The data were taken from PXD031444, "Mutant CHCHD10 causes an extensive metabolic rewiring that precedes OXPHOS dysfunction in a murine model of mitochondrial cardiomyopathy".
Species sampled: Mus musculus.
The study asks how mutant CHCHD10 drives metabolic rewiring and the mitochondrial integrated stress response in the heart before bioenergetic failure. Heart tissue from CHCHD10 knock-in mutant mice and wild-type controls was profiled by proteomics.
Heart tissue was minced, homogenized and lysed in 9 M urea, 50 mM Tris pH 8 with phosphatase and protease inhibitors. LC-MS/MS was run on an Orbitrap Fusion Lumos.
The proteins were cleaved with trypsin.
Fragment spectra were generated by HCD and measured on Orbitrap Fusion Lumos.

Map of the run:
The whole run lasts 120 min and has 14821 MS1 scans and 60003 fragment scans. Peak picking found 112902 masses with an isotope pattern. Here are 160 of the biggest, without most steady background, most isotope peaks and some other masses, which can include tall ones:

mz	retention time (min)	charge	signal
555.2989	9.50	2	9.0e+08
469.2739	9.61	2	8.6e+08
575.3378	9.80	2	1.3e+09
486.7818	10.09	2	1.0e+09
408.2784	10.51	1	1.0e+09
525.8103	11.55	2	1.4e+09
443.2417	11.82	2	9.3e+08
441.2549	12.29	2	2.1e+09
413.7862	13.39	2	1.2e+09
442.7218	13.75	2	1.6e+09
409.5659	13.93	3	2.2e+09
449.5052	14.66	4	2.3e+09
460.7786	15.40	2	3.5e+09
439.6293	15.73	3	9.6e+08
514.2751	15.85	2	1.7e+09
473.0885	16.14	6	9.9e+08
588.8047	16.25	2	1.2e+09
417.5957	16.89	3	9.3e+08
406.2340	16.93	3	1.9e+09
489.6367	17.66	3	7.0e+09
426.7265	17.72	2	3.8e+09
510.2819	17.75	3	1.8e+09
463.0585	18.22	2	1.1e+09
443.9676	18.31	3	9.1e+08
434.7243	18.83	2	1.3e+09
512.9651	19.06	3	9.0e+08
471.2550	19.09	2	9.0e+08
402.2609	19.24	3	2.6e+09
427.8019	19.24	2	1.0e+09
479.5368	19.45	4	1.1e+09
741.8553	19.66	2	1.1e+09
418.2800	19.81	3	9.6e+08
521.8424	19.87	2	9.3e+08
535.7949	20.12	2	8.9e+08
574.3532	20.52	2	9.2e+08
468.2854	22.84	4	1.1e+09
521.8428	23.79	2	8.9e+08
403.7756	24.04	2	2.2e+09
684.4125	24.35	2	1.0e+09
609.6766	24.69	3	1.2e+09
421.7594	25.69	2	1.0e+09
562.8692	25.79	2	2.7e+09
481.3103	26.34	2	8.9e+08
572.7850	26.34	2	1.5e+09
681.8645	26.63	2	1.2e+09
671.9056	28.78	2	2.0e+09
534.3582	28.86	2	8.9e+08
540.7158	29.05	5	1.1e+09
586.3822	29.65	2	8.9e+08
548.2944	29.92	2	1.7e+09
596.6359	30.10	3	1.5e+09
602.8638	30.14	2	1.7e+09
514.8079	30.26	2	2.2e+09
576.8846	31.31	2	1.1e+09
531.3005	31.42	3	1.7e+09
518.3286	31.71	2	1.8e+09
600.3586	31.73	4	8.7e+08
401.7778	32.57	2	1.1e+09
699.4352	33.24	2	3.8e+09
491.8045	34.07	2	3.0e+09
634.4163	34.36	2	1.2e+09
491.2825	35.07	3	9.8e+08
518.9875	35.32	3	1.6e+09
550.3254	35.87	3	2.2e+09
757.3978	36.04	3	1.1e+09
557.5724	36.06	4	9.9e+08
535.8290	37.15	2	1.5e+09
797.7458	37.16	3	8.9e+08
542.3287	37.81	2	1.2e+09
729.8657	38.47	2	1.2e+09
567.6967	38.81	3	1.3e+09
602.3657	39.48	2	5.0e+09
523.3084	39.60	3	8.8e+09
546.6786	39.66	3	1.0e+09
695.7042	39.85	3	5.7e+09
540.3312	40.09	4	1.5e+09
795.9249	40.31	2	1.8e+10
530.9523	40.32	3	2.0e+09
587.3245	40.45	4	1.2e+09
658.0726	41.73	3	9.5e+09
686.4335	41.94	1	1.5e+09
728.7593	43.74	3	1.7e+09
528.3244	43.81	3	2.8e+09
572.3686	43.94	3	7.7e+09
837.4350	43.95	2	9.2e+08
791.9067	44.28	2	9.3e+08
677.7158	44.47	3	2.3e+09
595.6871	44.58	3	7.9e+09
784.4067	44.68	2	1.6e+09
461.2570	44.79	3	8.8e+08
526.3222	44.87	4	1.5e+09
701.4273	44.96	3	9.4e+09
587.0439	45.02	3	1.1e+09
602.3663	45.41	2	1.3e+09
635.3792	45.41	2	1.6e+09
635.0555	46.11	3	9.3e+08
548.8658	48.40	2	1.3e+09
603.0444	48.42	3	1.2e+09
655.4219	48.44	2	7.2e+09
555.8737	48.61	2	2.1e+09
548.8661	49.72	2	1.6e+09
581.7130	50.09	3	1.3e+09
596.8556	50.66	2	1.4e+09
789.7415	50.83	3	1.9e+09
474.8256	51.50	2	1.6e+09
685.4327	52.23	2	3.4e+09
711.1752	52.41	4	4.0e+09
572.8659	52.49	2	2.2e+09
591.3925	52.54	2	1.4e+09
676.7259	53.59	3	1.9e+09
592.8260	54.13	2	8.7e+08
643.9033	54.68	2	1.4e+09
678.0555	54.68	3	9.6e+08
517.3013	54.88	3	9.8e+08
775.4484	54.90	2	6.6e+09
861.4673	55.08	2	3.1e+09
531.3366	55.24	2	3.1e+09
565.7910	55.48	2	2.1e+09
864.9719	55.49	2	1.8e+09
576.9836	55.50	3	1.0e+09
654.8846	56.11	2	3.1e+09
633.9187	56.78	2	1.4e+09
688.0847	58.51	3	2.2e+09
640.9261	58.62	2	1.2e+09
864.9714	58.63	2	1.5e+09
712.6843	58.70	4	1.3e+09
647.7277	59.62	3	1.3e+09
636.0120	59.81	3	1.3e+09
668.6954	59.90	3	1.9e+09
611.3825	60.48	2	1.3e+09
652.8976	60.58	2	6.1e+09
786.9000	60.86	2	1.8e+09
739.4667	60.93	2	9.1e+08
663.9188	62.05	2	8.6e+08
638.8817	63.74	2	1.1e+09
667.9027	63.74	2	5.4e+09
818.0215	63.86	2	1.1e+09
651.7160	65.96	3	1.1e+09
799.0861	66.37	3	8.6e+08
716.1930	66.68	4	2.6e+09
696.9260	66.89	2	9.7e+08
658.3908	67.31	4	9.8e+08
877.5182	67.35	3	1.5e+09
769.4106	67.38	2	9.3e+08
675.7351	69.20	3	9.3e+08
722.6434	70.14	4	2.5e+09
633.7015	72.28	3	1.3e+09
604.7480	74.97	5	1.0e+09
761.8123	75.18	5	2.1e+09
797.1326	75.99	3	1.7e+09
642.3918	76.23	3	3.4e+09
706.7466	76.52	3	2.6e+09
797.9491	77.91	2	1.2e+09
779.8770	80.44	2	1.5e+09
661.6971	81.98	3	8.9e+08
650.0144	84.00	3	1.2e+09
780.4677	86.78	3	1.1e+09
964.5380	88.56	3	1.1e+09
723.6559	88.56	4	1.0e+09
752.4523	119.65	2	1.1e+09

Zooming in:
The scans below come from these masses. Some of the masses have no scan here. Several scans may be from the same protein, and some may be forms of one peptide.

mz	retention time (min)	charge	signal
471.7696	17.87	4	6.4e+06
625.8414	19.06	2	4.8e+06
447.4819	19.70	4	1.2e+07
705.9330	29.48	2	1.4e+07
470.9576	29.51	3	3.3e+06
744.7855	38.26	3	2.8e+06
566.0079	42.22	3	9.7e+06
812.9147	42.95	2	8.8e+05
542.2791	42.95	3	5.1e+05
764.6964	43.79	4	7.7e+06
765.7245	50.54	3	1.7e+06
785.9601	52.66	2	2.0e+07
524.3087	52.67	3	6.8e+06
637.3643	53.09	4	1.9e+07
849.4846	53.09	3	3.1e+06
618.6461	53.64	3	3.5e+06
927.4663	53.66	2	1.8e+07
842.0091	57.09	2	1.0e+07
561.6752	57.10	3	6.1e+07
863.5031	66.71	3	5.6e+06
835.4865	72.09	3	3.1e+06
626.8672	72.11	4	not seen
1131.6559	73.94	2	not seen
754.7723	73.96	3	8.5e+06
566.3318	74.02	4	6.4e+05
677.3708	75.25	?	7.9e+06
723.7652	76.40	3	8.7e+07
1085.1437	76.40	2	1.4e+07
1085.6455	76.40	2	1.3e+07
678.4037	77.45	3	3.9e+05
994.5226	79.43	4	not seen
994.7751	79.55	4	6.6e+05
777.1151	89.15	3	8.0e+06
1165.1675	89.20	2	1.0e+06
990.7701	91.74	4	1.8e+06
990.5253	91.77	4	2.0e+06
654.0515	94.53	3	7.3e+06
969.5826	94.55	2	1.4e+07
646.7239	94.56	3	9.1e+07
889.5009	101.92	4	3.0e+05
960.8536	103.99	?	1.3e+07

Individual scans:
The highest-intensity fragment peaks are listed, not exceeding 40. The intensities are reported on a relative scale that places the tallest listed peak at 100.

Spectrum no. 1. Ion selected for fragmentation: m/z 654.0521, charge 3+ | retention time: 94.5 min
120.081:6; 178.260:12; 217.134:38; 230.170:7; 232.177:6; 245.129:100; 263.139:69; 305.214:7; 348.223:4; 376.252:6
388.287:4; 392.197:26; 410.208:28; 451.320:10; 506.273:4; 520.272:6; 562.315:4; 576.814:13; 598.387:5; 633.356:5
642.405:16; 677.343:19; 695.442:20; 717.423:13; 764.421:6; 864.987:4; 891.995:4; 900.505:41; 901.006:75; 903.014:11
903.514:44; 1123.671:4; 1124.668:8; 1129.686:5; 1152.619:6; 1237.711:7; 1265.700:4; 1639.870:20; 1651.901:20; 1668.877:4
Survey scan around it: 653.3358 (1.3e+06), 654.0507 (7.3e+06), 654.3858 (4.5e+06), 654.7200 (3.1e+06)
Possible peptides: unknown

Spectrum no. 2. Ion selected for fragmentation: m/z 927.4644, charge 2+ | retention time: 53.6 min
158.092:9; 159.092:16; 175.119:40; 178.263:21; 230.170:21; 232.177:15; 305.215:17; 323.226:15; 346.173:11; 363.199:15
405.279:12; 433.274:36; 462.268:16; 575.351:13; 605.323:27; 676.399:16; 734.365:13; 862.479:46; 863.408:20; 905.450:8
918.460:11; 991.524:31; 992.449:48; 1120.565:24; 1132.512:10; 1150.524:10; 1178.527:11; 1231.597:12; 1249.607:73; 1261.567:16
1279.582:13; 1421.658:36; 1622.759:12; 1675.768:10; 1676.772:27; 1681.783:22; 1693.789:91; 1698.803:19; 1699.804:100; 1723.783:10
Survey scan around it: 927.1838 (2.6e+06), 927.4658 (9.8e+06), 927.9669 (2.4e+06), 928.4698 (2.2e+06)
Possible peptides:
1. (+304.21)-QGDEEEWTIVSTR (confident, 99%)
Source protein: Titin (Ttn, A2ASS6)
Ions assigned: [(1249.607, "y10"), (992.449, "b6"), (862.479, "y7"), (175.119, "y1"), (433.274, "b1"), (1421.658, "y12"), (991.524, "y8"), (605.323, "b3"), (1120.565, "y9"), (863.408, "b5"), (305.215, "tag ion"), (1261.567, "b8-18"), (676.399, "y6"), (159.092, "W immonium"), (462.268, "y4"), (363.199, "y3"), (734.365, "b4"), (1279.582, "b8"), (575.351, "y5"), (405.279, "a1"), (1231.597, "y10-18"), (1178.527, "b7"), (918.460, "p-18^2"), (346.173, "y3-17"), (158.092, "y1-17")]

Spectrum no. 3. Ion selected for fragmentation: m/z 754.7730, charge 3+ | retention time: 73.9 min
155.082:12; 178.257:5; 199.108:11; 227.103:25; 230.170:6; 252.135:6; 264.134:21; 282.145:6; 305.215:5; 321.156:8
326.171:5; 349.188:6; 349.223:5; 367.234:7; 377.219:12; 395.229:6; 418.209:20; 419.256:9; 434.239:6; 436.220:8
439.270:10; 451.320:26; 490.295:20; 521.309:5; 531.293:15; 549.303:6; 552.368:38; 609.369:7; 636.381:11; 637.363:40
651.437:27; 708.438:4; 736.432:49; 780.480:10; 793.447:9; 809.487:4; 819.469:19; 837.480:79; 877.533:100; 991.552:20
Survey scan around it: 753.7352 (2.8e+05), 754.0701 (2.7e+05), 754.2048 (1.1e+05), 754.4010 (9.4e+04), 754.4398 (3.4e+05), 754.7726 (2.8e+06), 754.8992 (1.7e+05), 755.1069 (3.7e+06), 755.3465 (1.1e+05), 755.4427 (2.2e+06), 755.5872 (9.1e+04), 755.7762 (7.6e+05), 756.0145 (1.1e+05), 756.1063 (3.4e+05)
Possible peptides:
1. (+304.21)-NAFVTPGPPSIPEVTK(+304.21) (confident, 99%)
Source protein: Titin (Ttn, A2ASS6)
Ions assigned: [(877.533, "y5"), (837.480, "b5"), (736.432, "b4"), (637.363, "b3"), (552.368, "y2"), (651.437, "y3"), (451.320, "y1"), (227.103, "int. PE"), (264.134, "int. PPS-18"), (991.552, "b7"), (490.295, "b2"), (819.469, "b5-18"), (155.082, "int. PG"), (636.381, "y9^2"), (199.108, "int. TP"), (439.270, "y5^2"), (780.480, "y4"), (419.256, "b1"), (436.220, "int. PGPPS"), (609.369, "a3"), (349.188, "int. PGPP"), (252.135, "int. PGP"), (549.303, "int. PGPPSI"), (395.229, "int. PPSI"), (282.145, "int. PPS"), (305.215, "tag ion"), (326.171, "int. PEV"), (708.438, "a4"), (809.487, "a5")]

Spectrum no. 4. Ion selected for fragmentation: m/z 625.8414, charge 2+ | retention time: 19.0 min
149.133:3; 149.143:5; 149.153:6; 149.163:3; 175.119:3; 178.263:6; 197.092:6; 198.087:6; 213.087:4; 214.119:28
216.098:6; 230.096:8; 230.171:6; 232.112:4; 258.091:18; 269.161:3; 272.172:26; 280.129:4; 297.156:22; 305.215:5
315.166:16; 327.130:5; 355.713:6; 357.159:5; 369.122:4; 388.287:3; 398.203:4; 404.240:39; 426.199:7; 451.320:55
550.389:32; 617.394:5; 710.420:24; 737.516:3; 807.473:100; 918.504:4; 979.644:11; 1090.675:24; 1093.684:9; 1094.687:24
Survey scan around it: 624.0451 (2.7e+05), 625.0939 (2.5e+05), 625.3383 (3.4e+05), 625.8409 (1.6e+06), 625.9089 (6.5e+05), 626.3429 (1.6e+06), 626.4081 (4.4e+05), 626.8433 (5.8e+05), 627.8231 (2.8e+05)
Possible peptides:
1. VNTEPC(+57.02)VK(+304.21) (confident, 99%)
Source protein: Titin (Ttn, A2ASS6)
Ions assigned: [(807.473, "y4"), (451.320, "y1"), (404.240, "y4^2"), (550.389, "y2"), (214.119, "b2"), (710.420, "y3"), (297.156, "b3-18"), (258.091, "int. PC(+57.02)"), (315.166, "b3"), (230.096, "int. PC(+57.02)-28"), (426.199, "b4-18"), (197.092, "b2-17"), (198.087, "int. NT-18"), (216.098, "int. NT"), (357.159, "int. PC(+57.02)V"), (305.215, "tag ion"), (918.504, "y5-18")]

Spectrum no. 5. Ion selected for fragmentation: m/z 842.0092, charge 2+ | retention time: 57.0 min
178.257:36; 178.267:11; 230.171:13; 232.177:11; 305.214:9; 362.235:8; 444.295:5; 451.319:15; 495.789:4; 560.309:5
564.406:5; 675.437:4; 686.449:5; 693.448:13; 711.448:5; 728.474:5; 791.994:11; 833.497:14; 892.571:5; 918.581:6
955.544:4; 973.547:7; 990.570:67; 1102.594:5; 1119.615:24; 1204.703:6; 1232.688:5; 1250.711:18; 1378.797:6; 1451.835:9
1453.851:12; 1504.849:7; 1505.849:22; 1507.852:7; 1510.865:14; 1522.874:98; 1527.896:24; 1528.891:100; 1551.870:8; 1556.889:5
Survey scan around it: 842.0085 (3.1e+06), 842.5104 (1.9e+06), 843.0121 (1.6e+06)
Possible peptides:
1. (+304.21)-GPIRFDEIK(+304.21) (confident, 99%)
Source protein: Titin (Ttn, A2ASS6)
Ions assigned: [(990.570, "b6"), (1119.615, "b7"), (451.319, "y1"), (833.497, "p-17^2"), (693.448, "y3"), (305.214, "tag ion"), (362.235, "b1"), (973.547, "b6-17"), (1204.703, "a8"), (560.309, "b7^2"), (728.474, "b4"), (1232.688, "b8"), (1102.594, "b7-17"), (564.406, "y2"), (711.448, "b4-17"), (675.437, "y3-18"), (495.789, "b6^2"), (955.544, "y5")]

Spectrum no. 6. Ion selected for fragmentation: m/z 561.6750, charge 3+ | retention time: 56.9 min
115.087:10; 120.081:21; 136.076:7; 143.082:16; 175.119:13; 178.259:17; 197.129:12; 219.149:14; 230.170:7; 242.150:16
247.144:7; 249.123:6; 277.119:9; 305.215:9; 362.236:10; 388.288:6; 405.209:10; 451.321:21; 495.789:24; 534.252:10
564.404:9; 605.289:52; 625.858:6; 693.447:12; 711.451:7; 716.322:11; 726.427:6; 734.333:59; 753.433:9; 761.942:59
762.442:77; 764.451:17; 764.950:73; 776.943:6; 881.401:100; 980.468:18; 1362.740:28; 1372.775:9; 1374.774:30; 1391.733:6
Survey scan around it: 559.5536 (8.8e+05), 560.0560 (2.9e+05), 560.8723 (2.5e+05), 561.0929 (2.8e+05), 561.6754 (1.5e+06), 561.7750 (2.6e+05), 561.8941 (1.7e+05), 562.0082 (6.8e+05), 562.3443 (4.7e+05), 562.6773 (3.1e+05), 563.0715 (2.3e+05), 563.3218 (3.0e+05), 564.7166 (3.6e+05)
Same neutral mass as scan 5, in a different charge state and at about the same time. Shared peaks include scan 5's b1, b6^2, y1, y2 and y3.
Possible peptides:
1. (+304.21)-GPIRFDEIK(+304.21) (fairly confident, 90%)
Source protein: Titin (Ttn, A2ASS6)
Ions assigned: [(495.789, "b6^2"), (451.321, "y1"), (120.081, "F immonium"), (693.447, "y3"), (362.236, "b1"), (305.215, "tag ion"), (564.404, "y2"), (711.451, "b4-17")]

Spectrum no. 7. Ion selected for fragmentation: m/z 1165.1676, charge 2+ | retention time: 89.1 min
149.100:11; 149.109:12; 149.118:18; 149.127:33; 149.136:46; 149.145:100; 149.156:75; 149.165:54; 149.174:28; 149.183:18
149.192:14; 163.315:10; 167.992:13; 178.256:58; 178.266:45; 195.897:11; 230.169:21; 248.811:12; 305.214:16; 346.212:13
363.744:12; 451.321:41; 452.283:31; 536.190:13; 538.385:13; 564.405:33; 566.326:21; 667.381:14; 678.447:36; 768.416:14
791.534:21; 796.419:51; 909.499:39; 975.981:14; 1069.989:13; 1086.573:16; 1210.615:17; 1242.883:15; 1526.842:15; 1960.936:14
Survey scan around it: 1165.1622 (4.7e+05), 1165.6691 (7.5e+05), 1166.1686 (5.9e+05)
Possible peptides:
1. (+304.21)-FNTEITAENLTINLK(+304.21) (confident, 99%)
Source protein: Titin (Ttn, A2ASS6)
Ions assigned: [(796.419, "b4"), (451.321, "y1"), (909.499, "b5"), (678.447, "y3"), (564.405, "y2"), (452.283, "b1"), (791.534, "y4"), (566.326, "b2"), (305.214, "tag ion"), (667.381, "b3")]

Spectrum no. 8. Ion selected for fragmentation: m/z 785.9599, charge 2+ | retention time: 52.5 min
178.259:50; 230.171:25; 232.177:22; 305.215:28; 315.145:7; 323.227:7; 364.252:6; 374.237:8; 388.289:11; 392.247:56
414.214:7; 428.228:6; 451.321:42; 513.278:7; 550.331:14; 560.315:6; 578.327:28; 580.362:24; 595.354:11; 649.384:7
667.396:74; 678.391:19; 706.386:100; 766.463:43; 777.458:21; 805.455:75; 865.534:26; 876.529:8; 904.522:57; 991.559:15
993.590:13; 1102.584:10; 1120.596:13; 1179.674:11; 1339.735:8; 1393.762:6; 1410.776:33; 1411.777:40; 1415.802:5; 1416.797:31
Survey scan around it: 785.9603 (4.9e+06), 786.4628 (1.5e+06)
Possible peptides:
1. (+304.21)-SWQVVSEK(+304.21) (confident, 99%)
Source protein: Titin (Ttn, A2ASS6)
Ions assigned: [(706.386, "b3"), (805.455, "b4"), (667.396, "y3"), (904.522, "b5"), (392.247, "b1"), (766.463, "y4"), (451.321, "y1"), (578.327, "b2"), (305.215, "tag ion"), (865.534, "y5"), (580.362, "y2"), (777.458, "a4"), (678.391, "a3"), (991.559, "b6"), (550.331, "a2"), (993.590, "y6"), (1120.596, "b7"), (1179.674, "y7"), (1102.584, "b7-18"), (876.529, "a5"), (315.145, "int. WQ"), (414.214, "int. WQV"), (649.384, "y3-18"), (560.315, "b2-18"), (364.252, "a1")]

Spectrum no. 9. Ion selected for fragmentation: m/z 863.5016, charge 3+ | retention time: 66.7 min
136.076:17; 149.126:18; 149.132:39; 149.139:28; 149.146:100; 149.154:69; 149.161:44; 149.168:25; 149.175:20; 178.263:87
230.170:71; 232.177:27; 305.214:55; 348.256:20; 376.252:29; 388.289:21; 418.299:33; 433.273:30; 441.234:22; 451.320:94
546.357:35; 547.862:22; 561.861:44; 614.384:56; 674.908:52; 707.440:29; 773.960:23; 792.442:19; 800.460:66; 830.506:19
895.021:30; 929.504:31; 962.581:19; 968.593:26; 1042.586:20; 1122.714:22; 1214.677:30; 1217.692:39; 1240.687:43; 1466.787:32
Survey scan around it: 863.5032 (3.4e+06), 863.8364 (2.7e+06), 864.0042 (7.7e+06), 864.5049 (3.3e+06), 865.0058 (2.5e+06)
Possible peptides:
1. (+304.21)-AGISGK(+304.21)PEPTIEWYK(+304.21) (confident, 99%)
Source protein: Titin (Ttn, A2ASS6)
Ions assigned: [(451.320, "y1"), (800.460, "y3"), (614.384, "y2"), (305.214, "tag ion"), (674.908, "b8^2"), (561.861, "b6^2"), (1240.687, "y7"), (546.357, "b3"), (1466.787, "y9"), (929.504, "y4"), (433.273, "b2"), (895.021, "b12^2"), (376.252, "b1"), (773.960, "b10^2"), (441.234, "int. EPTI"), (1122.714, "b6"), (348.256, "a1"), (1042.586, "y5"), (830.506, "b11^2"), (136.076, "Y immonium")]

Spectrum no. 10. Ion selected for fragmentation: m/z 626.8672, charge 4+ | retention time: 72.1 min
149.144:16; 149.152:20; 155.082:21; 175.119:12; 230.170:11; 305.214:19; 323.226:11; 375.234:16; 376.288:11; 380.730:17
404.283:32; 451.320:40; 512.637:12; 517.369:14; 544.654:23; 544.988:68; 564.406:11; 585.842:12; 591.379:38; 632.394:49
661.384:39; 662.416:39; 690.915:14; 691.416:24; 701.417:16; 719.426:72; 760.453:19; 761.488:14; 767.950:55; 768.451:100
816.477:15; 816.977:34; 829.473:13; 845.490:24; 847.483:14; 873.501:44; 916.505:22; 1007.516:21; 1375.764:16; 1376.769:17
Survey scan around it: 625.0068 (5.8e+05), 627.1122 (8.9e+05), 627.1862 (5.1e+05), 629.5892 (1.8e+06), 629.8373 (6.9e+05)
Possible peptides:
1. (+304.21)-VLDSPGPPGPITFK(+304.21)DVTR (confident, 99%)
Source protein: Titin (Ttn, A2ASS6)
Ions assigned: [(768.451, "y11^2 isotope"), (719.426, "b4"), (767.950, "y11^2"), (632.394, "b3"), (873.501, "b6"), (404.283, "b1"), (544.654, "y12^3"), (305.214, "tag ion"), (375.234, "y3"), (701.417, "b4-18"), (816.477, "b5"), (690.915, "y9^2"), (517.369, "b2"), (175.119, "y1"), (585.842, "y7^2"), (376.288, "a1")]

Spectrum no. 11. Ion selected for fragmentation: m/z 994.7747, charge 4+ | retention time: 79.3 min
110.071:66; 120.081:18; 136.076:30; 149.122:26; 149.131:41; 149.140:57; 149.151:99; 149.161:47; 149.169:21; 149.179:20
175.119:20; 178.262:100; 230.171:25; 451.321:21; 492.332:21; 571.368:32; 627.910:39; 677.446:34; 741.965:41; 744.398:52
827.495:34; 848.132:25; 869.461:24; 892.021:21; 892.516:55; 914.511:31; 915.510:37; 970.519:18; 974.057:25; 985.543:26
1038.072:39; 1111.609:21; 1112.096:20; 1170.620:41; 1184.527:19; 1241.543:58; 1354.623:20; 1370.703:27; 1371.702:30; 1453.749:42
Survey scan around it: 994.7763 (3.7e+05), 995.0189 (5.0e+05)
Possible peptides:
1. (+304.21)-FK(+304.21)VTGLVEGNEYEFHVM(+15.99)AENAAGIGPASGISR picked at isotope +1 (leaning, 75%)
2. (+304.21)-FK(+304.21)VTGLVEGNEYEFH(+15.99)VMAENAAGIGPASGISR picked at isotope +1 (doubtful, 10%)
Localization is not certain.
Source protein: Titin (Ttn, A2ASS6)
Ions assigned, taking the likeliest candidate: [(110.071, "H immonium"), (892.516, "b11^2 isotope"), (744.398, "y8"), (1453.749, "y16-64"), (1170.620, "y13"), (741.965, "b8^2"), (1038.072, "b13^2"), (627.910, "b6^2"), (915.510, "y10 isotope"), (827.495, "b10^2"), (677.446, "b7^2"), (571.368, "b5^2"), (914.511, "y10"), (1371.702, "y15 isotope"), (136.076, "Y immonium"), (1370.703, "y15"), (985.543, "y11"), (892.021, "b11^2"), (492.332, "b3^2"), (1111.609, "b14^2"), (175.119, "y1"), (120.081, "F immonium")]

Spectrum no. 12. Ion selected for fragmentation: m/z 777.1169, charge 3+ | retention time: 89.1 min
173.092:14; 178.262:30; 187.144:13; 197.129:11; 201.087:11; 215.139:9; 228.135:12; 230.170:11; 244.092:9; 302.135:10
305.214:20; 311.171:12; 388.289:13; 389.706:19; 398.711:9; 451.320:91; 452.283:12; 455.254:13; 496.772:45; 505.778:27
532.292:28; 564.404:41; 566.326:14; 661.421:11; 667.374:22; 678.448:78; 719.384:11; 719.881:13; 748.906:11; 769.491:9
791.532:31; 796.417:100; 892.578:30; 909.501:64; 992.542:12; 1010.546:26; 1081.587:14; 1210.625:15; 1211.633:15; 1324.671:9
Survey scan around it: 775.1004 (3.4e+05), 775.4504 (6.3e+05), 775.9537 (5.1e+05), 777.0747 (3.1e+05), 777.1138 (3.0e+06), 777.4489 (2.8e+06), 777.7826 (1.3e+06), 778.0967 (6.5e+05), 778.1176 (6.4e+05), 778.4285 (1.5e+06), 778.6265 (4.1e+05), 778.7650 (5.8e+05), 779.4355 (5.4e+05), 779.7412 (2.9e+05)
Same neutral mass as scan 7, in a different charge state and at about the same time. Recurring here: scan 7's b2, b3, b4, b5, y1, y2, y3 and y4.
Possible peptides:
1. (+304.21)-FNTEITAENLTINLK(+304.21) (confident, 99%)
Source protein: Titin (Ttn, A2ASS6)
Ions assigned: [(796.417, "b4"), (451.320, "y1"), (678.448, "y3"), (909.501, "b5"), (564.404, "y2"), (791.532, "y4"), (892.578, "y5"), (1010.546, "b6"), (667.374, "b3"), (305.214, "tag ion"), (1211.633, "b8 isotope"), (1210.625, "b8"), (1081.587, "b7"), (566.326, "b2"), (173.092, "int. TA"), (187.144, "int. IT-28"), (452.283, "b1"), (228.135, "int. NL"), (992.542, "b6-18"), (661.421, "y3-17"), (197.129, "int. IT-18"), (201.087, "int. AE"), (302.135, "int. TAE"), (215.139, "int. IT"), (1324.671, "b9"), (244.092, "int. EN")]

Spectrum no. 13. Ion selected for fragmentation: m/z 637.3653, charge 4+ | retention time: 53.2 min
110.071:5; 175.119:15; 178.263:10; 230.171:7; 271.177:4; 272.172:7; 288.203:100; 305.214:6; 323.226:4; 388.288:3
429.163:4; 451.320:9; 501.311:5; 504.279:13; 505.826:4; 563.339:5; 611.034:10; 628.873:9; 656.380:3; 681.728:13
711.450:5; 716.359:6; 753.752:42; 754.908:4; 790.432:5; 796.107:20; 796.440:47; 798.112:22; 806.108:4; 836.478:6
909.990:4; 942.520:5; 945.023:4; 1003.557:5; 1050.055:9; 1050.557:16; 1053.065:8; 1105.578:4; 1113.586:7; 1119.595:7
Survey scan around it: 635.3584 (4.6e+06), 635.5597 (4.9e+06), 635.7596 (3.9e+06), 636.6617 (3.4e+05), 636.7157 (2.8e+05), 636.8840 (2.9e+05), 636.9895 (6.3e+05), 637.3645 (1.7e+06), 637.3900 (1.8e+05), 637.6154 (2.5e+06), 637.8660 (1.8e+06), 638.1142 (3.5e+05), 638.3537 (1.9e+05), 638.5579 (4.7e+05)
Possible peptides:
1. (+304.21)-GRPIPNVSWSK(+304.21)PDTDLR (confident, 99%)
Source protein: Titin (Ttn, A2ASS6)
Ions assigned: [(288.203, "y2"), (753.752, "b15^3"), (175.119, "y1"), (504.279, "y4"), (681.728, "b13^3"), (611.034, "b11^3"), (716.359, "y6"), (305.214, "tag ion"), (501.311, "b2-17"), (563.339, "b8^2"), (711.450, "b4-17"), (271.177, "y2-17"), (909.990, "y13^2"), (429.163, "int. PDTD"), (754.908, "y10^2"), (656.380, "b9^2")]

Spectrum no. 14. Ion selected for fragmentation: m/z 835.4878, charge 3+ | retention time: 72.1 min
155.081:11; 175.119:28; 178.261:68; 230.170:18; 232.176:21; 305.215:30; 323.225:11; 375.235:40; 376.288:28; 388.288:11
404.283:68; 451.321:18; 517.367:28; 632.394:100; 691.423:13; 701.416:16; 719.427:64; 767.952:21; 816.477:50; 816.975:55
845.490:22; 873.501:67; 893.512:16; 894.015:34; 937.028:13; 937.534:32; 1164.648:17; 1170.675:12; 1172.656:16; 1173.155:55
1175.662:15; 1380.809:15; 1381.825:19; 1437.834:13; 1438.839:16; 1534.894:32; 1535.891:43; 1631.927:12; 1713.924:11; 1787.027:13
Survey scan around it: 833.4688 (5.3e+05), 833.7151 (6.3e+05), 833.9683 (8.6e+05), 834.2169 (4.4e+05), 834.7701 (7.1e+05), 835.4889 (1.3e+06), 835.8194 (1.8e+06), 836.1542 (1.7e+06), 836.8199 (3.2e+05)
Same neutral mass as scan 10, in a different charge state and at about the same time. The peaks in common include that scan's b2, b3, b4, b5, b6, y1, y3 and y11^2.
Possible peptides:
1. (+304.21)-VLDSPGPPGPITFK(+304.21)DVTR (confident, 99%)
Source protein: Titin (Ttn, A2ASS6)
Ions assigned: [(632.394, "b3"), (404.283, "b1"), (873.501, "b6"), (719.427, "b4"), (816.477, "b5"), (1535.891, "y11 isotope"), (375.235, "y3"), (894.015, "y14^2 isotope"), (1534.894, "y11"), (305.215, "tag ion"), (517.367, "b2"), (175.119, "y1"), (376.288, "a1"), (767.952, "y11^2"), (893.512, "y14^2"), (701.416, "b4-18"), (1438.839, "y10 isotope"), (1380.809, "y9"), (937.028, "y15^2"), (1437.834, "y10"), (1170.675, "y7"), (1631.927, "y12"), (155.081, "int. PG")]

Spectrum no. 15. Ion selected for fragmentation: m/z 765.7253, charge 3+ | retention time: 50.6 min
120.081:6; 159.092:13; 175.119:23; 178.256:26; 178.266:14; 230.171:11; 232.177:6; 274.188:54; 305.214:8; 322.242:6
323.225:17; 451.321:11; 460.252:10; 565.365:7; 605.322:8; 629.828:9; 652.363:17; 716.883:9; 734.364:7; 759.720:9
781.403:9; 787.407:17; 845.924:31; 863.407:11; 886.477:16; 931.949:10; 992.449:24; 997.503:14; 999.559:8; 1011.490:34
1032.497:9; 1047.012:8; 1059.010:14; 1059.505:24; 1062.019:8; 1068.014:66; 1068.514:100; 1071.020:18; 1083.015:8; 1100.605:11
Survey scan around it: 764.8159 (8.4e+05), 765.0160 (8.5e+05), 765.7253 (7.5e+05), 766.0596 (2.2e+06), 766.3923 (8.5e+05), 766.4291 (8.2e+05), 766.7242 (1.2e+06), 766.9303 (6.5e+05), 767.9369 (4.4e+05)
Compared with scan 2, the neutral mass is about 441.24 Da heavier. The peaks in common include scan 2's b3, b4, b5, b6 and y1.
Possible peptides:
1. (+304.21)-QGDEEEWTIVSTRGEVR (confident, 99%)
Source protein: Titin (Ttn, A2ASS6)
Ions assigned: [(274.188, "y2"), (1011.490, "b15^2"), (845.924, "y14^2"), (992.449, "b6"), (175.119, "y1"), (787.407, "y7-17"), (652.363, "y11^2"), (886.477, "y8-17"), (159.092, "W immonium"), (1100.605, "y10-17"), (863.407, "b5"), (460.252, "y4"), (931.949, "y16^2"), (716.883, "y12^2"), (759.720, "p-18^3"), (781.403, "y13^2"), (999.559, "y9-17"), (605.322, "b3"), (305.214, "tag ion"), (734.364, "b4")]

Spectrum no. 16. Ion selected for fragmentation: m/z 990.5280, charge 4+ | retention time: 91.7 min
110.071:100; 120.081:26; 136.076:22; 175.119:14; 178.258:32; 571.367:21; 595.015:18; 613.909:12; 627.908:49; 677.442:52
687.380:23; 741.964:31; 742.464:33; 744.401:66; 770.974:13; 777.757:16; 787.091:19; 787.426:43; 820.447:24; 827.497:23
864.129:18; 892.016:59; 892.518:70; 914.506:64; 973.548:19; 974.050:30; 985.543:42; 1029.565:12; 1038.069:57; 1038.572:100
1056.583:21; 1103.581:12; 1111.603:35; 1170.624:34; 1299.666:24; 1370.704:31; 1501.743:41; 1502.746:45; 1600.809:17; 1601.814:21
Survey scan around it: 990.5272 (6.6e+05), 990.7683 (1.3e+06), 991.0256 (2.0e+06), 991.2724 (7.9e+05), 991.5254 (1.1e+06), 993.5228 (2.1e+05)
Possible peptides:
1. (+304.21)-FK(+304.21)VTGLVEGNEYEFHVMAENAAGIGPASGISR (fairly confident, 90%)
Source protein: Titin (Ttn, A2ASS6)
Ions assigned: [(110.071, "H immonium"), (1038.572, "y12-18"), (892.518, "b11^2 isotope"), (744.401, "y8"), (914.506, "y10"), (892.016, "b11^2"), (1038.069, "b13^2"), (677.442, "b7^2"), (627.908, "b6^2"), (1502.746, "y16 isotope"), (787.426, "b15^3 isotope"), (985.543, "y11"), (1501.743, "y16"), (1111.603, "b14^2"), (1170.624, "y13"), (742.464, "b8^2 isotope"), (1370.704, "y15"), (741.964, "b8^2"), (974.050, "b12^2 isotope"), (120.081, "F immonium"), (1299.666, "y14"), (687.380, "y7"), (827.497, "b10^2"), (136.076, "Y immonium"), (1601.814, "y17 isotope"), (1056.583, "y12"), (571.367, "b5^2"), (787.091, "b15^3"), (973.548, "b12^2"), (1600.809, "y17"), (175.119, "y1"), (1029.565, "b13-17^2")]

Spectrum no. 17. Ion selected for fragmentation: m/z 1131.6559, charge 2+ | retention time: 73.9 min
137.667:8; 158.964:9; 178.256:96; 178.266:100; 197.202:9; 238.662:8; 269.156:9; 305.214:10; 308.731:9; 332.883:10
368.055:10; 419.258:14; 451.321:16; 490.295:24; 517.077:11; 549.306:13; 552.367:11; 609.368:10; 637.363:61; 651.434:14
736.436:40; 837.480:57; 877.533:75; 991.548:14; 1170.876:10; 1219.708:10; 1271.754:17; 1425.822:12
Same neutral mass as scan 3, at another charge and at about the same time. The peaks in common include that scan's b3, b4, b5, b7, y1, y2, y3 and y5.
Possible peptides:
1. (+304.21)-NAFVTPGPPSIPEVTK(+304.21) (confident, 99%)
Source protein: Titin (Ttn, A2ASS6)
Ions assigned: [(877.533, "y5"), (637.363, "b3"), (837.480, "b5"), (736.436, "b4"), (490.295, "b2"), (1271.754, "y9"), (451.321, "y1"), (419.258, "b1"), (991.548, "b7"), (651.434, "y3"), (549.306, "int. PGPPSI"), (1425.822, "y11"), (552.367, "y2"), (305.214, "tag ion"), (609.368, "a3")]

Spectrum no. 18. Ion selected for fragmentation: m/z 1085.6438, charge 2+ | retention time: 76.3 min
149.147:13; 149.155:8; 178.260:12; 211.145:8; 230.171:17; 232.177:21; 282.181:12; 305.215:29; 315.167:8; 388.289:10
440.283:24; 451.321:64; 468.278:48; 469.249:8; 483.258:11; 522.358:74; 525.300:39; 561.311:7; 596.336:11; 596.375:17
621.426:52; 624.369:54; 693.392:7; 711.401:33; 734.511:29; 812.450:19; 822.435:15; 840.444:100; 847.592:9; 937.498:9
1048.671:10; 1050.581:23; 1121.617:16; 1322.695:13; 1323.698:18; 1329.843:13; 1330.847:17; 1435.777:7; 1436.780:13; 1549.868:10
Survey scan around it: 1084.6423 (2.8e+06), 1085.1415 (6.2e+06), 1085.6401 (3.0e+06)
Possible peptides:
1. (+304.21)-YGVSEPLASNIIVAK(+304.21) picked at isotope +1 (confident, 99%)
Source protein: Titin (Ttn, A2ASS6)
Ions assigned: [(840.444, "b5"), (522.358, "y2"), (451.321, "y1"), (624.369, "b3"), (621.426, "y3"), (468.278, "b1"), (525.300, "b2"), (711.401, "b4"), (305.215, "tag ion"), (734.511, "y4"), (440.283, "a1"), (1050.581, "b7"), (812.450, "a5"), (1323.698, "b10 isotope"), (596.375, "a3"), (1330.847, "y10 isotope"), (1121.617, "b8"), (822.435, "b5-18"), (1436.780, "b11 isotope"), (1329.843, "y10"), (1322.695, "b10"), (282.181, "int. PLA"), (483.258, "int. PLASN"), (1048.671, "y7"), (937.498, "b6"), (847.592, "y5"), (211.145, "int. PL"), (315.167, "int. SNI"), (693.392, "b4-18"), (1435.777, "b11")]

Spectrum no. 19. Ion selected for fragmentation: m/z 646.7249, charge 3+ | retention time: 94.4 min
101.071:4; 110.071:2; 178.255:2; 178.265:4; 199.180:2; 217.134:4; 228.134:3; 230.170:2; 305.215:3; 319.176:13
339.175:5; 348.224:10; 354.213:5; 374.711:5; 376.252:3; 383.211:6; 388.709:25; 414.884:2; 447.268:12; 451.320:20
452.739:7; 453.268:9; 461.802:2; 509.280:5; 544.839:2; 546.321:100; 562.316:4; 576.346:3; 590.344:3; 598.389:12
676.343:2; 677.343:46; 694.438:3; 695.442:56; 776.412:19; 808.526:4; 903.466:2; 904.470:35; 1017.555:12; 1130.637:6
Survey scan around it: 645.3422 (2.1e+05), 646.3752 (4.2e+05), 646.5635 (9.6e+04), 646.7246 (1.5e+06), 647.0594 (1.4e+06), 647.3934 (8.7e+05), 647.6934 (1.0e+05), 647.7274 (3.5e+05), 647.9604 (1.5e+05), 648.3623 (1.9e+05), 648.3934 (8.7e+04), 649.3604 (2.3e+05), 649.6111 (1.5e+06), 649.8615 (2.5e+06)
Possible peptides:
1. (+304.21)-AGEDVQLLIPFK(+304.21) (confident, 99%)
Source protein: Titin (Ttn, A2ASS6)
Ions assigned: [(695.442, "y3"), (677.343, "b4"), (904.470, "b6"), (451.320, "y1"), (776.412, "b5"), (598.389, "y2"), (1017.555, "b7"), (348.224, "y3^2"), (1130.637, "b8"), (808.526, "y4"), (101.071, "Q immonium"), (562.316, "b3"), (376.252, "b1"), (228.134, "int. VQ"), (305.215, "tag ion")]

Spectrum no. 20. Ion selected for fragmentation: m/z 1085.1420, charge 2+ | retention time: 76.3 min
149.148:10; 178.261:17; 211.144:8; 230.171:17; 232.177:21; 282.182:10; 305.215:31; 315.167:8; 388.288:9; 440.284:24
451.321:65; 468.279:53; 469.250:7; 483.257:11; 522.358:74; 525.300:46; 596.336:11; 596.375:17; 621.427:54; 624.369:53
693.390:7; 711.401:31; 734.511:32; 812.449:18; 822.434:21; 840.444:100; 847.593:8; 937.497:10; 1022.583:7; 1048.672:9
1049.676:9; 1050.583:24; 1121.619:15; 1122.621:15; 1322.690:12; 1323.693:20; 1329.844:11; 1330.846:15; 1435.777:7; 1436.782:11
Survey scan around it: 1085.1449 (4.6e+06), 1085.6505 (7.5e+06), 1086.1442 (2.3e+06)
Possible peptides:
1. (+304.21)-YGVSEPLASNIIVAK(+304.21) (confident, 99%)
Source protein: Titin (Ttn, A2ASS6)
Ions assigned: [(840.444, "b5"), (522.358, "y2"), (451.321, "y1"), (621.427, "y3"), (624.369, "b3"), (468.279, "b1"), (525.300, "b2"), (734.511, "y4"), (711.401, "b4"), (305.215, "tag ion"), (1050.583, "b7"), (440.284, "a1"), (822.434, "b5-18"), (812.449, "a5"), (596.375, "a3"), (1122.621, "b8 isotope"), (1330.846, "y10 isotope"), (1121.619, "b8"), (1322.690, "b10"), (1436.782, "b11 isotope"), (483.257, "int. PLASN"), (1329.844, "y10"), (282.182, "int. PLA"), (937.497, "b6"), (1049.676, "y7 isotope"), (1048.672, "y7"), (315.167, "int. SNI"), (211.144, "int. PL"), (847.593, "y5"), (693.390, "b4-18"), (1022.583, "a7"), (1435.777, "b11")]

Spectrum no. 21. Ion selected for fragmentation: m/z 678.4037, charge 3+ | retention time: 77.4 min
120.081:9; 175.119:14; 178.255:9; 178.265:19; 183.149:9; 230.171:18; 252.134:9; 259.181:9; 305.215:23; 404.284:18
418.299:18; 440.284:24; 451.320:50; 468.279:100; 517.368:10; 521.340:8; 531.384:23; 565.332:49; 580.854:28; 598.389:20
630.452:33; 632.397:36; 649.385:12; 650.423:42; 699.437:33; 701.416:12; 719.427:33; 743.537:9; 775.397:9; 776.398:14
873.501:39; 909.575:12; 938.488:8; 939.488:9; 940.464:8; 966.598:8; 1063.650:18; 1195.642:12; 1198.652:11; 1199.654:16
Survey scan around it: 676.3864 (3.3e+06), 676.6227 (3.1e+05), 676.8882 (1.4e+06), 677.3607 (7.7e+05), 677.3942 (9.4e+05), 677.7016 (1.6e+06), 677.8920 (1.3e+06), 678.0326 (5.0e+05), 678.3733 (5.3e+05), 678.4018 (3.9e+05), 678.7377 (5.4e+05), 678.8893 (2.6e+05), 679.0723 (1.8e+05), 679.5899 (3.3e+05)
Relative to scan 10, this peptide measures about 471.25 Da lighter. Recurring here: that scan's b1, b2, b3, b4 and b6.
Possible peptides:
1. (+304.21)-VLDSPGPPGPITFK(+304.21) (confident, 99%)
Source protein: Titin (Ttn, A2ASS6)
Ions assigned: [(451.320, "y1"), (873.501, "b6"), (632.397, "b3"), (719.427, "b4"), (699.437, "y3"), (580.854, "y8^2"), (305.215, "tag ion"), (598.389, "y2"), (404.284, "b1"), (1063.650, "y7"), (909.575, "y5"), (649.385, "y10-17^2"), (517.368, "b2"), (120.081, "F immonium"), (252.134, "int. PGP"), (966.598, "y6")]

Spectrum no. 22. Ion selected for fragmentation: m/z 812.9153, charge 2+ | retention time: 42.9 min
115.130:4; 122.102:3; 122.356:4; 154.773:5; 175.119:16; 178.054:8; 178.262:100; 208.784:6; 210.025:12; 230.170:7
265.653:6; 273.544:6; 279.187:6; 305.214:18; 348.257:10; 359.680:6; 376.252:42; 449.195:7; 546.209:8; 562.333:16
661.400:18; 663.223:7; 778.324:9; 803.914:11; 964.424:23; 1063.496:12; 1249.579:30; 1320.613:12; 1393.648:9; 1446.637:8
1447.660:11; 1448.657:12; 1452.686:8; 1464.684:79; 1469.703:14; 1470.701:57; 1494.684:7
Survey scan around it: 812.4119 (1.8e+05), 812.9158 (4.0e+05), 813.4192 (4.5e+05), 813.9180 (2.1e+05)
Possible peptides:
1. (+304.21)-AWVSVTNNC(+57.02)NR (confident, 99%)
Source protein: Titin (Ttn, A2ASS6)
Ions assigned: [(376.252, "b1"), (1249.579, "y10"), (964.424, "y8"), (661.400, "b3"), (305.214, "tag ion"), (175.119, "y1"), (562.333, "b2"), (1063.496, "y9"), (803.914, "p-18^2"), (348.257, "a1"), (778.324, "y6"), (546.209, "y4-17"), (449.195, "y3")]

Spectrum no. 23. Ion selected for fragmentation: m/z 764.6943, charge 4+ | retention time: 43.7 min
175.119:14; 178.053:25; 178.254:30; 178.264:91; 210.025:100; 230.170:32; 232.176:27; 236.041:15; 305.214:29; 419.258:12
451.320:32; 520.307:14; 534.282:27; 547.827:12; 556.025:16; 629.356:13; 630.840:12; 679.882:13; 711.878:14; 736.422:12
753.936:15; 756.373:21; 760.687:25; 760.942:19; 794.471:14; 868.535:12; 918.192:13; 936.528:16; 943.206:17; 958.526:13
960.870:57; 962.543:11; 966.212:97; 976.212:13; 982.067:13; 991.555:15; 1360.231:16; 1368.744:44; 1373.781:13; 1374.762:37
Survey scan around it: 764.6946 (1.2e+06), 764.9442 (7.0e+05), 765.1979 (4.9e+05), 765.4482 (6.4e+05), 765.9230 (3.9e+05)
Possible peptides:
1. (+304.21)-NDAGK(+304.21)YTLTVENNSGK(+304.21)K(+304.21) (fairly confident, 90%)
Source protein: Titin (Ttn, A2ASS6)
Ions assigned: [(451.320, "y1"), (305.214, "tag ion"), (534.282, "b2"), (679.882, "b7^2"), (629.356, "b6^2"), (419.258, "b1"), (547.827, "b5^2"), (736.422, "b8^2")]

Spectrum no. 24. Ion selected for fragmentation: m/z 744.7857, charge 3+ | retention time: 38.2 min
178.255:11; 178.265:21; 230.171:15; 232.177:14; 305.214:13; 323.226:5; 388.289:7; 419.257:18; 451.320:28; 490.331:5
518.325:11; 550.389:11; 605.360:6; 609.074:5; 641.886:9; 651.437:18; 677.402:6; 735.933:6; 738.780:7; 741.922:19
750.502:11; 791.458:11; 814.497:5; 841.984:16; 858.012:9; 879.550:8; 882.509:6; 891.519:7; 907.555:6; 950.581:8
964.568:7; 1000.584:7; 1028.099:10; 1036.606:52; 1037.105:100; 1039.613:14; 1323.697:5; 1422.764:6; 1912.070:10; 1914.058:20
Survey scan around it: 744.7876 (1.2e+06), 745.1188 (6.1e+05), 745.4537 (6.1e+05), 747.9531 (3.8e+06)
Possible peptides:
1. (+304.21)-NVSGSTK(+304.21)AEVTVK(+304.21) (confident, 99%)
Source protein: Titin (Ttn, A2ASS6)
Ions assigned: [(451.320, "y1"), (741.922, "b9^2"), (419.257, "b1"), (651.437, "y3"), (841.984, "b11^2"), (305.214, "tag ion"), (550.389, "y2"), (750.502, "y4"), (518.325, "b2"), (791.458, "b10^2"), (858.012, "y11^2"), (641.886, "b7^2"), (879.550, "y5"), (950.581, "y6"), (891.519, "b12^2"), (738.780, "p-18^3"), (907.555, "y12^2"), (677.402, "b8^2"), (882.509, "b12-18^2"), (605.360, "b3"), (490.331, "a2"), (814.497, "y10^2")]

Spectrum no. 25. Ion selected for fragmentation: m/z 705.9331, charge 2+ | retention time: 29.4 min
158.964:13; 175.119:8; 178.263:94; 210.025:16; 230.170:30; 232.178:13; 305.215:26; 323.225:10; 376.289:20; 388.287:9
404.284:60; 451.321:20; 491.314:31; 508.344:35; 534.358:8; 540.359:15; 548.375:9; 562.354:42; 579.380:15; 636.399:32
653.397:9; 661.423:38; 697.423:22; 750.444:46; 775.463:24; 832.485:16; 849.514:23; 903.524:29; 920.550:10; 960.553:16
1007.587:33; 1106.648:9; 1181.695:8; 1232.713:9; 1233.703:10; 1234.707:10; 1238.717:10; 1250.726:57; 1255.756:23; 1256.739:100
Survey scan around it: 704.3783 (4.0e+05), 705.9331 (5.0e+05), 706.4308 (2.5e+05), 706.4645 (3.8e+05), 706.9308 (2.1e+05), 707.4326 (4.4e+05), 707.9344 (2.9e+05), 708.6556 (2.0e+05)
Possible peptides:
1. (+304.21)-VSAVNGAGK(+304.21) (confident, 99%)
Source protein: Titin (Ttn, A2ASS6)
Ions assigned: [(404.284, "b1"), (750.444, "y5"), (562.354, "b3"), (661.423, "b4"), (508.344, "y2"), (1007.587, "y8"), (636.399, "y4"), (491.314, "b2"), (903.524, "b7"), (305.215, "tag ion"), (775.463, "b5"), (849.514, "y6"), (697.423, "p-17^2"), (451.321, "y1"), (376.289, "a1"), (832.485, "b6"), (960.553, "b8"), (579.380, "y3"), (920.550, "y7"), (534.358, "a3")]

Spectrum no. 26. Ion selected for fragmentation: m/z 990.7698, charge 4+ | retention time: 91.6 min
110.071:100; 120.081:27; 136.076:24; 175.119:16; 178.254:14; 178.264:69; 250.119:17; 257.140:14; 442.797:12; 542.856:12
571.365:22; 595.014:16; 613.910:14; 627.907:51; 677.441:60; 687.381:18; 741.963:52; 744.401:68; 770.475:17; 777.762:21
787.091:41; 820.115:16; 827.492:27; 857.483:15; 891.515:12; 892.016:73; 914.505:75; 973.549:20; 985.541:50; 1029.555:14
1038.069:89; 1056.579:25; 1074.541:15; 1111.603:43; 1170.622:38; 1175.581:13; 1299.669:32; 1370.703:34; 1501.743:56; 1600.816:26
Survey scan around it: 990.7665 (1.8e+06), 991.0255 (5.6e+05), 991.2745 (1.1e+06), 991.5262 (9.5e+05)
Possible peptides:
1. (+304.21)-FK(+304.21)VTGLVEGNEYEFHVMAENAAGIGPASGISR picked at isotope +1 (confident, 99%)
Source protein: Titin (Ttn, A2ASS6)
Ions assigned: [(110.071, "H immonium"), (1038.069, "b13^2"), (914.505, "y10"), (892.016, "b11^2"), (744.401, "y8"), (677.441, "b7^2"), (1501.743, "y16"), (741.963, "b8^2"), (627.907, "b6^2"), (985.541, "y11"), (1111.603, "b14^2"), (787.091, "b15^3"), (1170.622, "y13"), (1370.703, "y15"), (1299.669, "y14"), (120.081, "F immonium"), (827.492, "b10^2"), (1600.816, "y17"), (1056.579, "y12"), (136.076, "Y immonium"), (571.365, "b5^2"), (973.549, "b12^2"), (687.381, "y7"), (770.475, "b9^2"), (820.115, "b16^3"), (175.119, "y1"), (857.483, "y9"), (1029.555, "b13-17^2"), (542.856, "b4^2"), (442.797, "b2^2")]

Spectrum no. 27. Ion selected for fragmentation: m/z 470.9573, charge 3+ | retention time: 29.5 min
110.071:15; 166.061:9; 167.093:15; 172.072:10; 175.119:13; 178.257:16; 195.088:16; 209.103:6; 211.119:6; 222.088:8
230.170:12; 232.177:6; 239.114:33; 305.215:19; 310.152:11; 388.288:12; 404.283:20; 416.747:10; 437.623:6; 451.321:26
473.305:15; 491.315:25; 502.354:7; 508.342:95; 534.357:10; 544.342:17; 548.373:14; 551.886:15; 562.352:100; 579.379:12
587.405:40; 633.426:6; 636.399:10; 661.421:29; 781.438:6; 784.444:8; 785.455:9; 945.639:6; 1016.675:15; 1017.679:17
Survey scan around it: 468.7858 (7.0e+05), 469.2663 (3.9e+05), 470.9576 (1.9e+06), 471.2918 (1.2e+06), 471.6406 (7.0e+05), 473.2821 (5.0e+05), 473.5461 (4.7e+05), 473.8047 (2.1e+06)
The same neutral mass as scan 25, at another charge and at about the same time. The peaks in common include that scan's b1, b2, b3, b4, y1, y2, y3 and y4.
Possible peptides:
1. (+304.21)-VSAVNGAGK(+304.21) (confident, 99%)
Source protein: Titin (Ttn, A2ASS6)
Ions assigned: [(562.352, "b3"), (508.342, "y2"), (661.421, "b4"), (451.321, "y1"), (491.315, "b2"), (404.283, "b1"), (305.215, "tag ion"), (544.342, "b3-18"), (473.305, "b2-18"), (579.379, "y3"), (636.399, "y4"), (534.357, "a3"), (416.747, "y6-17^2"), (172.072, "int. NG"), (633.426, "a4")]

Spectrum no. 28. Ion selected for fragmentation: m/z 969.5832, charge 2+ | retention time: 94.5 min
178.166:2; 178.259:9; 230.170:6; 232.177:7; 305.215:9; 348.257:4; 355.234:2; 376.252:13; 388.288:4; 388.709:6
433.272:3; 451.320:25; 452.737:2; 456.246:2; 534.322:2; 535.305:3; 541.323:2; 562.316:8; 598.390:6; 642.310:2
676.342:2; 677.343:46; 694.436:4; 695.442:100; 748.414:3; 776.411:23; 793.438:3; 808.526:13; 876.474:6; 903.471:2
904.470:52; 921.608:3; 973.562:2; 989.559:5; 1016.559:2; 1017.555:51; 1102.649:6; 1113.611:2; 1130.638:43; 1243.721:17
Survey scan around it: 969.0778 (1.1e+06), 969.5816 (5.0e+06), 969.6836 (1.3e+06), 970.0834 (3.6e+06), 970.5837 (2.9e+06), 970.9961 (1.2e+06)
Same neutral mass as scan 19, at another charge and at about the same time. The peaks in common include that scan's b5, b6, b7, b8, y1, y2, y3 and y4.
Possible peptides:
1. (+304.21)-AGEDVQLLIPFK(+304.21) (confident, 99%)
Source protein: Titin (Ttn, A2ASS6)
Ions assigned: [(695.442, "y3"), (904.470, "b6"), (1017.555, "b7"), (677.343, "b4"), (1130.638, "b8"), (451.320, "y1"), (776.411, "b5"), (1243.721, "b9"), (376.252, "b1"), (808.526, "y4"), (305.215, "tag ion"), (562.316, "b3"), (1102.649, "a8"), (598.390, "y2"), (876.474, "a6"), (989.559, "a7"), (348.257, "a1"), (748.414, "a5"), (921.608, "y5"), (433.272, "b2"), (534.322, "a3"), (355.234, "int. QLL"), (456.246, "int. DVQL"), (1113.611, "b8-17")]

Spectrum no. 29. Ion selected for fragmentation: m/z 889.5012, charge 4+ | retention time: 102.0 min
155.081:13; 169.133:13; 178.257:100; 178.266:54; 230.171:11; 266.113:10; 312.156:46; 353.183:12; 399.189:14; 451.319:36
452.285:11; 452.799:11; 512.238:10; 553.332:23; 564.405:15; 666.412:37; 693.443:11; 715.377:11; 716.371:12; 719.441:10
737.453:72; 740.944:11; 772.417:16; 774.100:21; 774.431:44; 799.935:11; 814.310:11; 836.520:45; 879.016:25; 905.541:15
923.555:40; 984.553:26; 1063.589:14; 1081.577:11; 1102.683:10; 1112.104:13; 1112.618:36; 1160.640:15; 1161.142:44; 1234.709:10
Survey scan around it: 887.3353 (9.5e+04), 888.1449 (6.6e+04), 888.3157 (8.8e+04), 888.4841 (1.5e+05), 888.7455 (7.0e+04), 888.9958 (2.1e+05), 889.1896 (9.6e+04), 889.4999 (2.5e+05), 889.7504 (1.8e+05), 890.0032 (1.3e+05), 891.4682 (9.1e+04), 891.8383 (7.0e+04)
Possible peptides:
1. (+304.21)-FTLAVSPVDPPGTPDYIDVTRETITLK(+304.21) picked at isotope +1 (fairly confident, 90%)
Source protein: Titin (Ttn, A2ASS6)
Ions assigned: [(737.453, "b4"), (312.156, "int. PVD"), (836.520, "b5"), (1161.142, "y18^2 isotope"), (774.431, "y18^3 isotope"), (923.555, "b6"), (666.412, "b3"), (451.319, "y1"), (984.553, "y14^2"), (553.332, "b2"), (774.100, "y18^3"), (1160.640, "y18^2"), (905.541, "b6-18"), (564.405, "y2"), (399.189, "int. SPVD"), (1063.589, "y16^2"), (1112.104, "y17^2"), (155.081, "int. PG"), (353.183, "int. PPGT"), (452.285, "b1"), (719.441, "b4-18"), (1234.709, "b9")]

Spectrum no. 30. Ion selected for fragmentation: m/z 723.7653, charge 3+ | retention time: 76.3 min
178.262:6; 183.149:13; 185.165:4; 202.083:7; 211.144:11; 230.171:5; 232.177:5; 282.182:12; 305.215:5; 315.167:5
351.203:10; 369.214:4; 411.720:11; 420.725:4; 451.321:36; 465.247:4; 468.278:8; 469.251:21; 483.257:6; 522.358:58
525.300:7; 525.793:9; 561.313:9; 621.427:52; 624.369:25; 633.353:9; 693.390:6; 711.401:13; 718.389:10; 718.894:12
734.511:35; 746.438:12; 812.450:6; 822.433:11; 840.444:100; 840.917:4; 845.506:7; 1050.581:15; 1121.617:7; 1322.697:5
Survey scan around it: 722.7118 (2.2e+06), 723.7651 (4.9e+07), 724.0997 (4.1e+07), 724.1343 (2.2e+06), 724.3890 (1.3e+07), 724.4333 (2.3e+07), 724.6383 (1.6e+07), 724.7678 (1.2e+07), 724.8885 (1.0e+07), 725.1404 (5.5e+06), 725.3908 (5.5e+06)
The same neutral mass as scan 20, at another charge and at about the same time. The peaks in common include scan 20's b5, b7, b8, b10, y1, y2, y3 and y4.
Possible peptides:
1. (+304.21)-YGVSEPLASNIIVAK(+304.21) (confident, 99%)
Source protein: Titin (Ttn, A2ASS6)
Ions assigned: [(840.444, "b5"), (522.358, "y2"), (621.427, "y3"), (451.321, "y1"), (734.511, "y4"), (624.369, "b3"), (1050.581, "b7"), (711.401, "b4"), (183.149, "int. PL-28"), (282.182, "int. PLA"), (211.144, "int. PL"), (822.433, "b5-18"), (468.278, "b1"), (525.300, "b2"), (1121.617, "b8"), (202.083, "int. SN"), (693.390, "b4-18"), (812.450, "a5"), (483.257, "int. PLASN"), (305.215, "tag ion"), (315.167, "int. SNI"), (1322.697, "b10"), (369.214, "int. PLAS")]

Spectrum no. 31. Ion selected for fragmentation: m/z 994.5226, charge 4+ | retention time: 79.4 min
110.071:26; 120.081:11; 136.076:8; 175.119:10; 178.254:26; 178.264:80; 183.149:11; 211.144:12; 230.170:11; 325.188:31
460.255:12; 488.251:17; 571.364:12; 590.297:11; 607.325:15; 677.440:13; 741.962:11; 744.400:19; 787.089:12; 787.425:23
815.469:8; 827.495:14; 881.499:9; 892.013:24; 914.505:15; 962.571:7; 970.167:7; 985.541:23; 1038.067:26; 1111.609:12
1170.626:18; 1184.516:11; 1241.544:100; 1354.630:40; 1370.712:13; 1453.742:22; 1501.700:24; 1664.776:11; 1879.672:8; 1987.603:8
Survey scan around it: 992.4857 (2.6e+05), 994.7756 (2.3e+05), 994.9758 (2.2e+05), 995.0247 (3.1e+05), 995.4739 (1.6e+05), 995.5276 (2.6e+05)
Relative to scan 16, this peptide measures about 15.98 Da heavier. The peaks in common include scan 16's b14^2, b15^3, y1, y8, y10, y11, y13 and y15.
Possible peptides:
1. (+304.21)-FK(+304.21)VTGLVEGNEYEFHVM(+15.99)AENAAGIGPASGISR (fairly confident, 90%)
Source protein: Titin (Ttn, A2ASS6)
Ions assigned: [(325.188, "int. GIGP"), (110.071, "H immonium"), (1038.067, "b13^2"), (892.013, "b11^2"), (787.425, "b15^3 isotope"), (985.541, "y11"), (1453.742, "y16-64"), (744.400, "y8"), (1170.626, "y13"), (914.505, "y10"), (827.495, "b10^2"), (1370.712, "y15"), (677.440, "b7^2"), (1111.609, "b14^2"), (571.364, "b5^2"), (787.089, "b15^3"), (120.081, "F immonium"), (741.962, "b8^2"), (175.119, "y1"), (136.076, "Y immonium")]

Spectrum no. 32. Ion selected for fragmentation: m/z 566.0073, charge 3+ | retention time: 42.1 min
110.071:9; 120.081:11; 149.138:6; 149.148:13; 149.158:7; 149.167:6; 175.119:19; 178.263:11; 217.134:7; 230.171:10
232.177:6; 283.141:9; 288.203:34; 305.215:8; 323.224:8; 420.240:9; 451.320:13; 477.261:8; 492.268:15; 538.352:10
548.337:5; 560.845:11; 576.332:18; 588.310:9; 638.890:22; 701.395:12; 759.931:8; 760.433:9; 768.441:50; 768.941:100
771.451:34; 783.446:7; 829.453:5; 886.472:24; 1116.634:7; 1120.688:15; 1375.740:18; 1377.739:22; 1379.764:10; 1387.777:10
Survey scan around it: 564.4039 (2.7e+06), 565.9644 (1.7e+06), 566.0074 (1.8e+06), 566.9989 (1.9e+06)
Possible peptides:
1. (+304.21)-DGVPLK(+304.21)ATMR (fairly confident, 90%)
Source protein: Titin (Ttn, A2ASS6)
Ions assigned: [(638.890, "y9^2"), (175.119, "y1"), (576.332, "b3"), (1120.688, "y7"), (560.845, "y7^2"), (420.240, "b1"), (305.215, "tag ion"), (477.261, "b2"), (548.337, "a3")]

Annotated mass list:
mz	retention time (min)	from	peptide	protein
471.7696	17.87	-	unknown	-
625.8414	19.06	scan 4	VNTEPC(+57.02)VK(+304.21)	Ttn
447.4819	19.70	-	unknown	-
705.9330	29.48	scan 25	(+304.21)-VSAVNGAGK(+304.21)	Ttn
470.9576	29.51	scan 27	(+304.21)-VSAVNGAGK(+304.21)	Ttn
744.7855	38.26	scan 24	(+304.21)-NVSGSTK(+304.21)AEVTVK(+304.21)	Ttn
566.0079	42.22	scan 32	(+304.21)-DGVPLK(+304.21)ATMR	Ttn
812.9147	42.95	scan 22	(+304.21)-AWVSVTNNC(+57.02)NR	Ttn
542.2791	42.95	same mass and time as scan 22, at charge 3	(+304.21)-AWVSVTNNC(+57.02)NR	Ttn
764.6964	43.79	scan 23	(+304.21)-NDAGK(+304.21)YTLTVENNSGK(+304.21)K(+304.21)	Ttn
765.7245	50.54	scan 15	(+304.21)-QGDEEEWTIVSTRGEVR	Ttn
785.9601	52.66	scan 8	(+304.21)-SWQVVSEK(+304.21)	Ttn
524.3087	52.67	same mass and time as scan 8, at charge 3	(+304.21)-SWQVVSEK(+304.21)	Ttn
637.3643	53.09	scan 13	(+304.21)-GRPIPNVSWSK(+304.21)PDTDLR	Ttn
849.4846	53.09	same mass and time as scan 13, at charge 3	(+304.21)-GRPIPNVSWSK(+304.21)PDTDLR	Ttn
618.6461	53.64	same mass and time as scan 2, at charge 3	(+304.21)-QGDEEEWTIVSTR	Ttn
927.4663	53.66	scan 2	(+304.21)-QGDEEEWTIVSTR	Ttn
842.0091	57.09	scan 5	(+304.21)-GPIRFDEIK(+304.21)	Ttn
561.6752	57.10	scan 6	(+304.21)-GPIRFDEIK(+304.21)	Ttn
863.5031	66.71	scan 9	(+304.21)-AGISGK(+304.21)PEPTIEWYK(+304.21)	Ttn
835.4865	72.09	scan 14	(+304.21)-VLDSPGPPGPITFK(+304.21)DVTR	Ttn
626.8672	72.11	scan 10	(+304.21)-VLDSPGPPGPITFK(+304.21)DVTR	Ttn
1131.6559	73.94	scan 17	(+304.21)-NAFVTPGPPSIPEVTK(+304.21)	Ttn
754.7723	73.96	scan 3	(+304.21)-NAFVTPGPPSIPEVTK(+304.21)	Ttn
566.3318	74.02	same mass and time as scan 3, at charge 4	(+304.21)-NAFVTPGPPSIPEVTK(+304.21)	Ttn
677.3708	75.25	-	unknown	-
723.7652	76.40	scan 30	(+304.21)-YGVSEPLASNIIVAK(+304.21)	Ttn
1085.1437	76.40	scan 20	(+304.21)-YGVSEPLASNIIVAK(+304.21)	Ttn
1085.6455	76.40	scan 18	(+304.21)-YGVSEPLASNIIVAK(+304.21) picked at isotope +1	Ttn
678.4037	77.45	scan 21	(+304.21)-VLDSPGPPGPITFK(+304.21)	Ttn
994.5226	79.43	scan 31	(+304.21)-FK(+304.21)VTGLVEGNEYEFHVM(+15.99)AENAAGIGPASGISR	Ttn
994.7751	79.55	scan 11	(+304.21)-FK(+304.21)VTGLVEGNEYEFHVM(+15.99)AENAAGIGPASGISR picked at isotope +1 (site uncertain)	Ttn
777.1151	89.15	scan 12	(+304.21)-FNTEITAENLTINLK(+304.21)	Ttn
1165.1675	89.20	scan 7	(+304.21)-FNTEITAENLTINLK(+304.21)	Ttn
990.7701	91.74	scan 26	(+304.21)-FK(+304.21)VTGLVEGNEYEFHVMAENAAGIGPASGISR picked at isotope +1	Ttn
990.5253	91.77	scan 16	(+304.21)-FK(+304.21)VTGLVEGNEYEFHVMAENAAGIGPASGISR	Ttn
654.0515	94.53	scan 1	unknown	-
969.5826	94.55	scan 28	(+304.21)-AGEDVQLLIPFK(+304.21)	Ttn
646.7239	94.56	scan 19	(+304.21)-AGEDVQLLIPFK(+304.21)	Ttn
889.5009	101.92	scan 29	(+304.21)-FTLAVSPVDPPGTPDYIDVTRETITLK(+304.21) picked at isotope +1	Ttn
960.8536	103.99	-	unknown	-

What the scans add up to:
- Scans 2, 3, 4, 5, 6, 7, 8, 9, 10, 11, 12, 13, 14, 15, 16, 17, 18, 19, 20, 21, 22, 23, 24, 25, 26, 27, 28, 29, 30, 31 and 32: 20 peptides of Titin (Ttn, A2ASS6). These scans cover residues 28001-28017, 28112-28122, 28302-28326, 28683-28697, 28850-28865, 28996-29012, 29074-29085, 29451-29459, 29526-29540, 29637-29663, 29824-29836, 30001-30032, 30092-30099, 30117-30125, 30210-30226, 30234-30251 and 30283-30290 of its 35213 residues.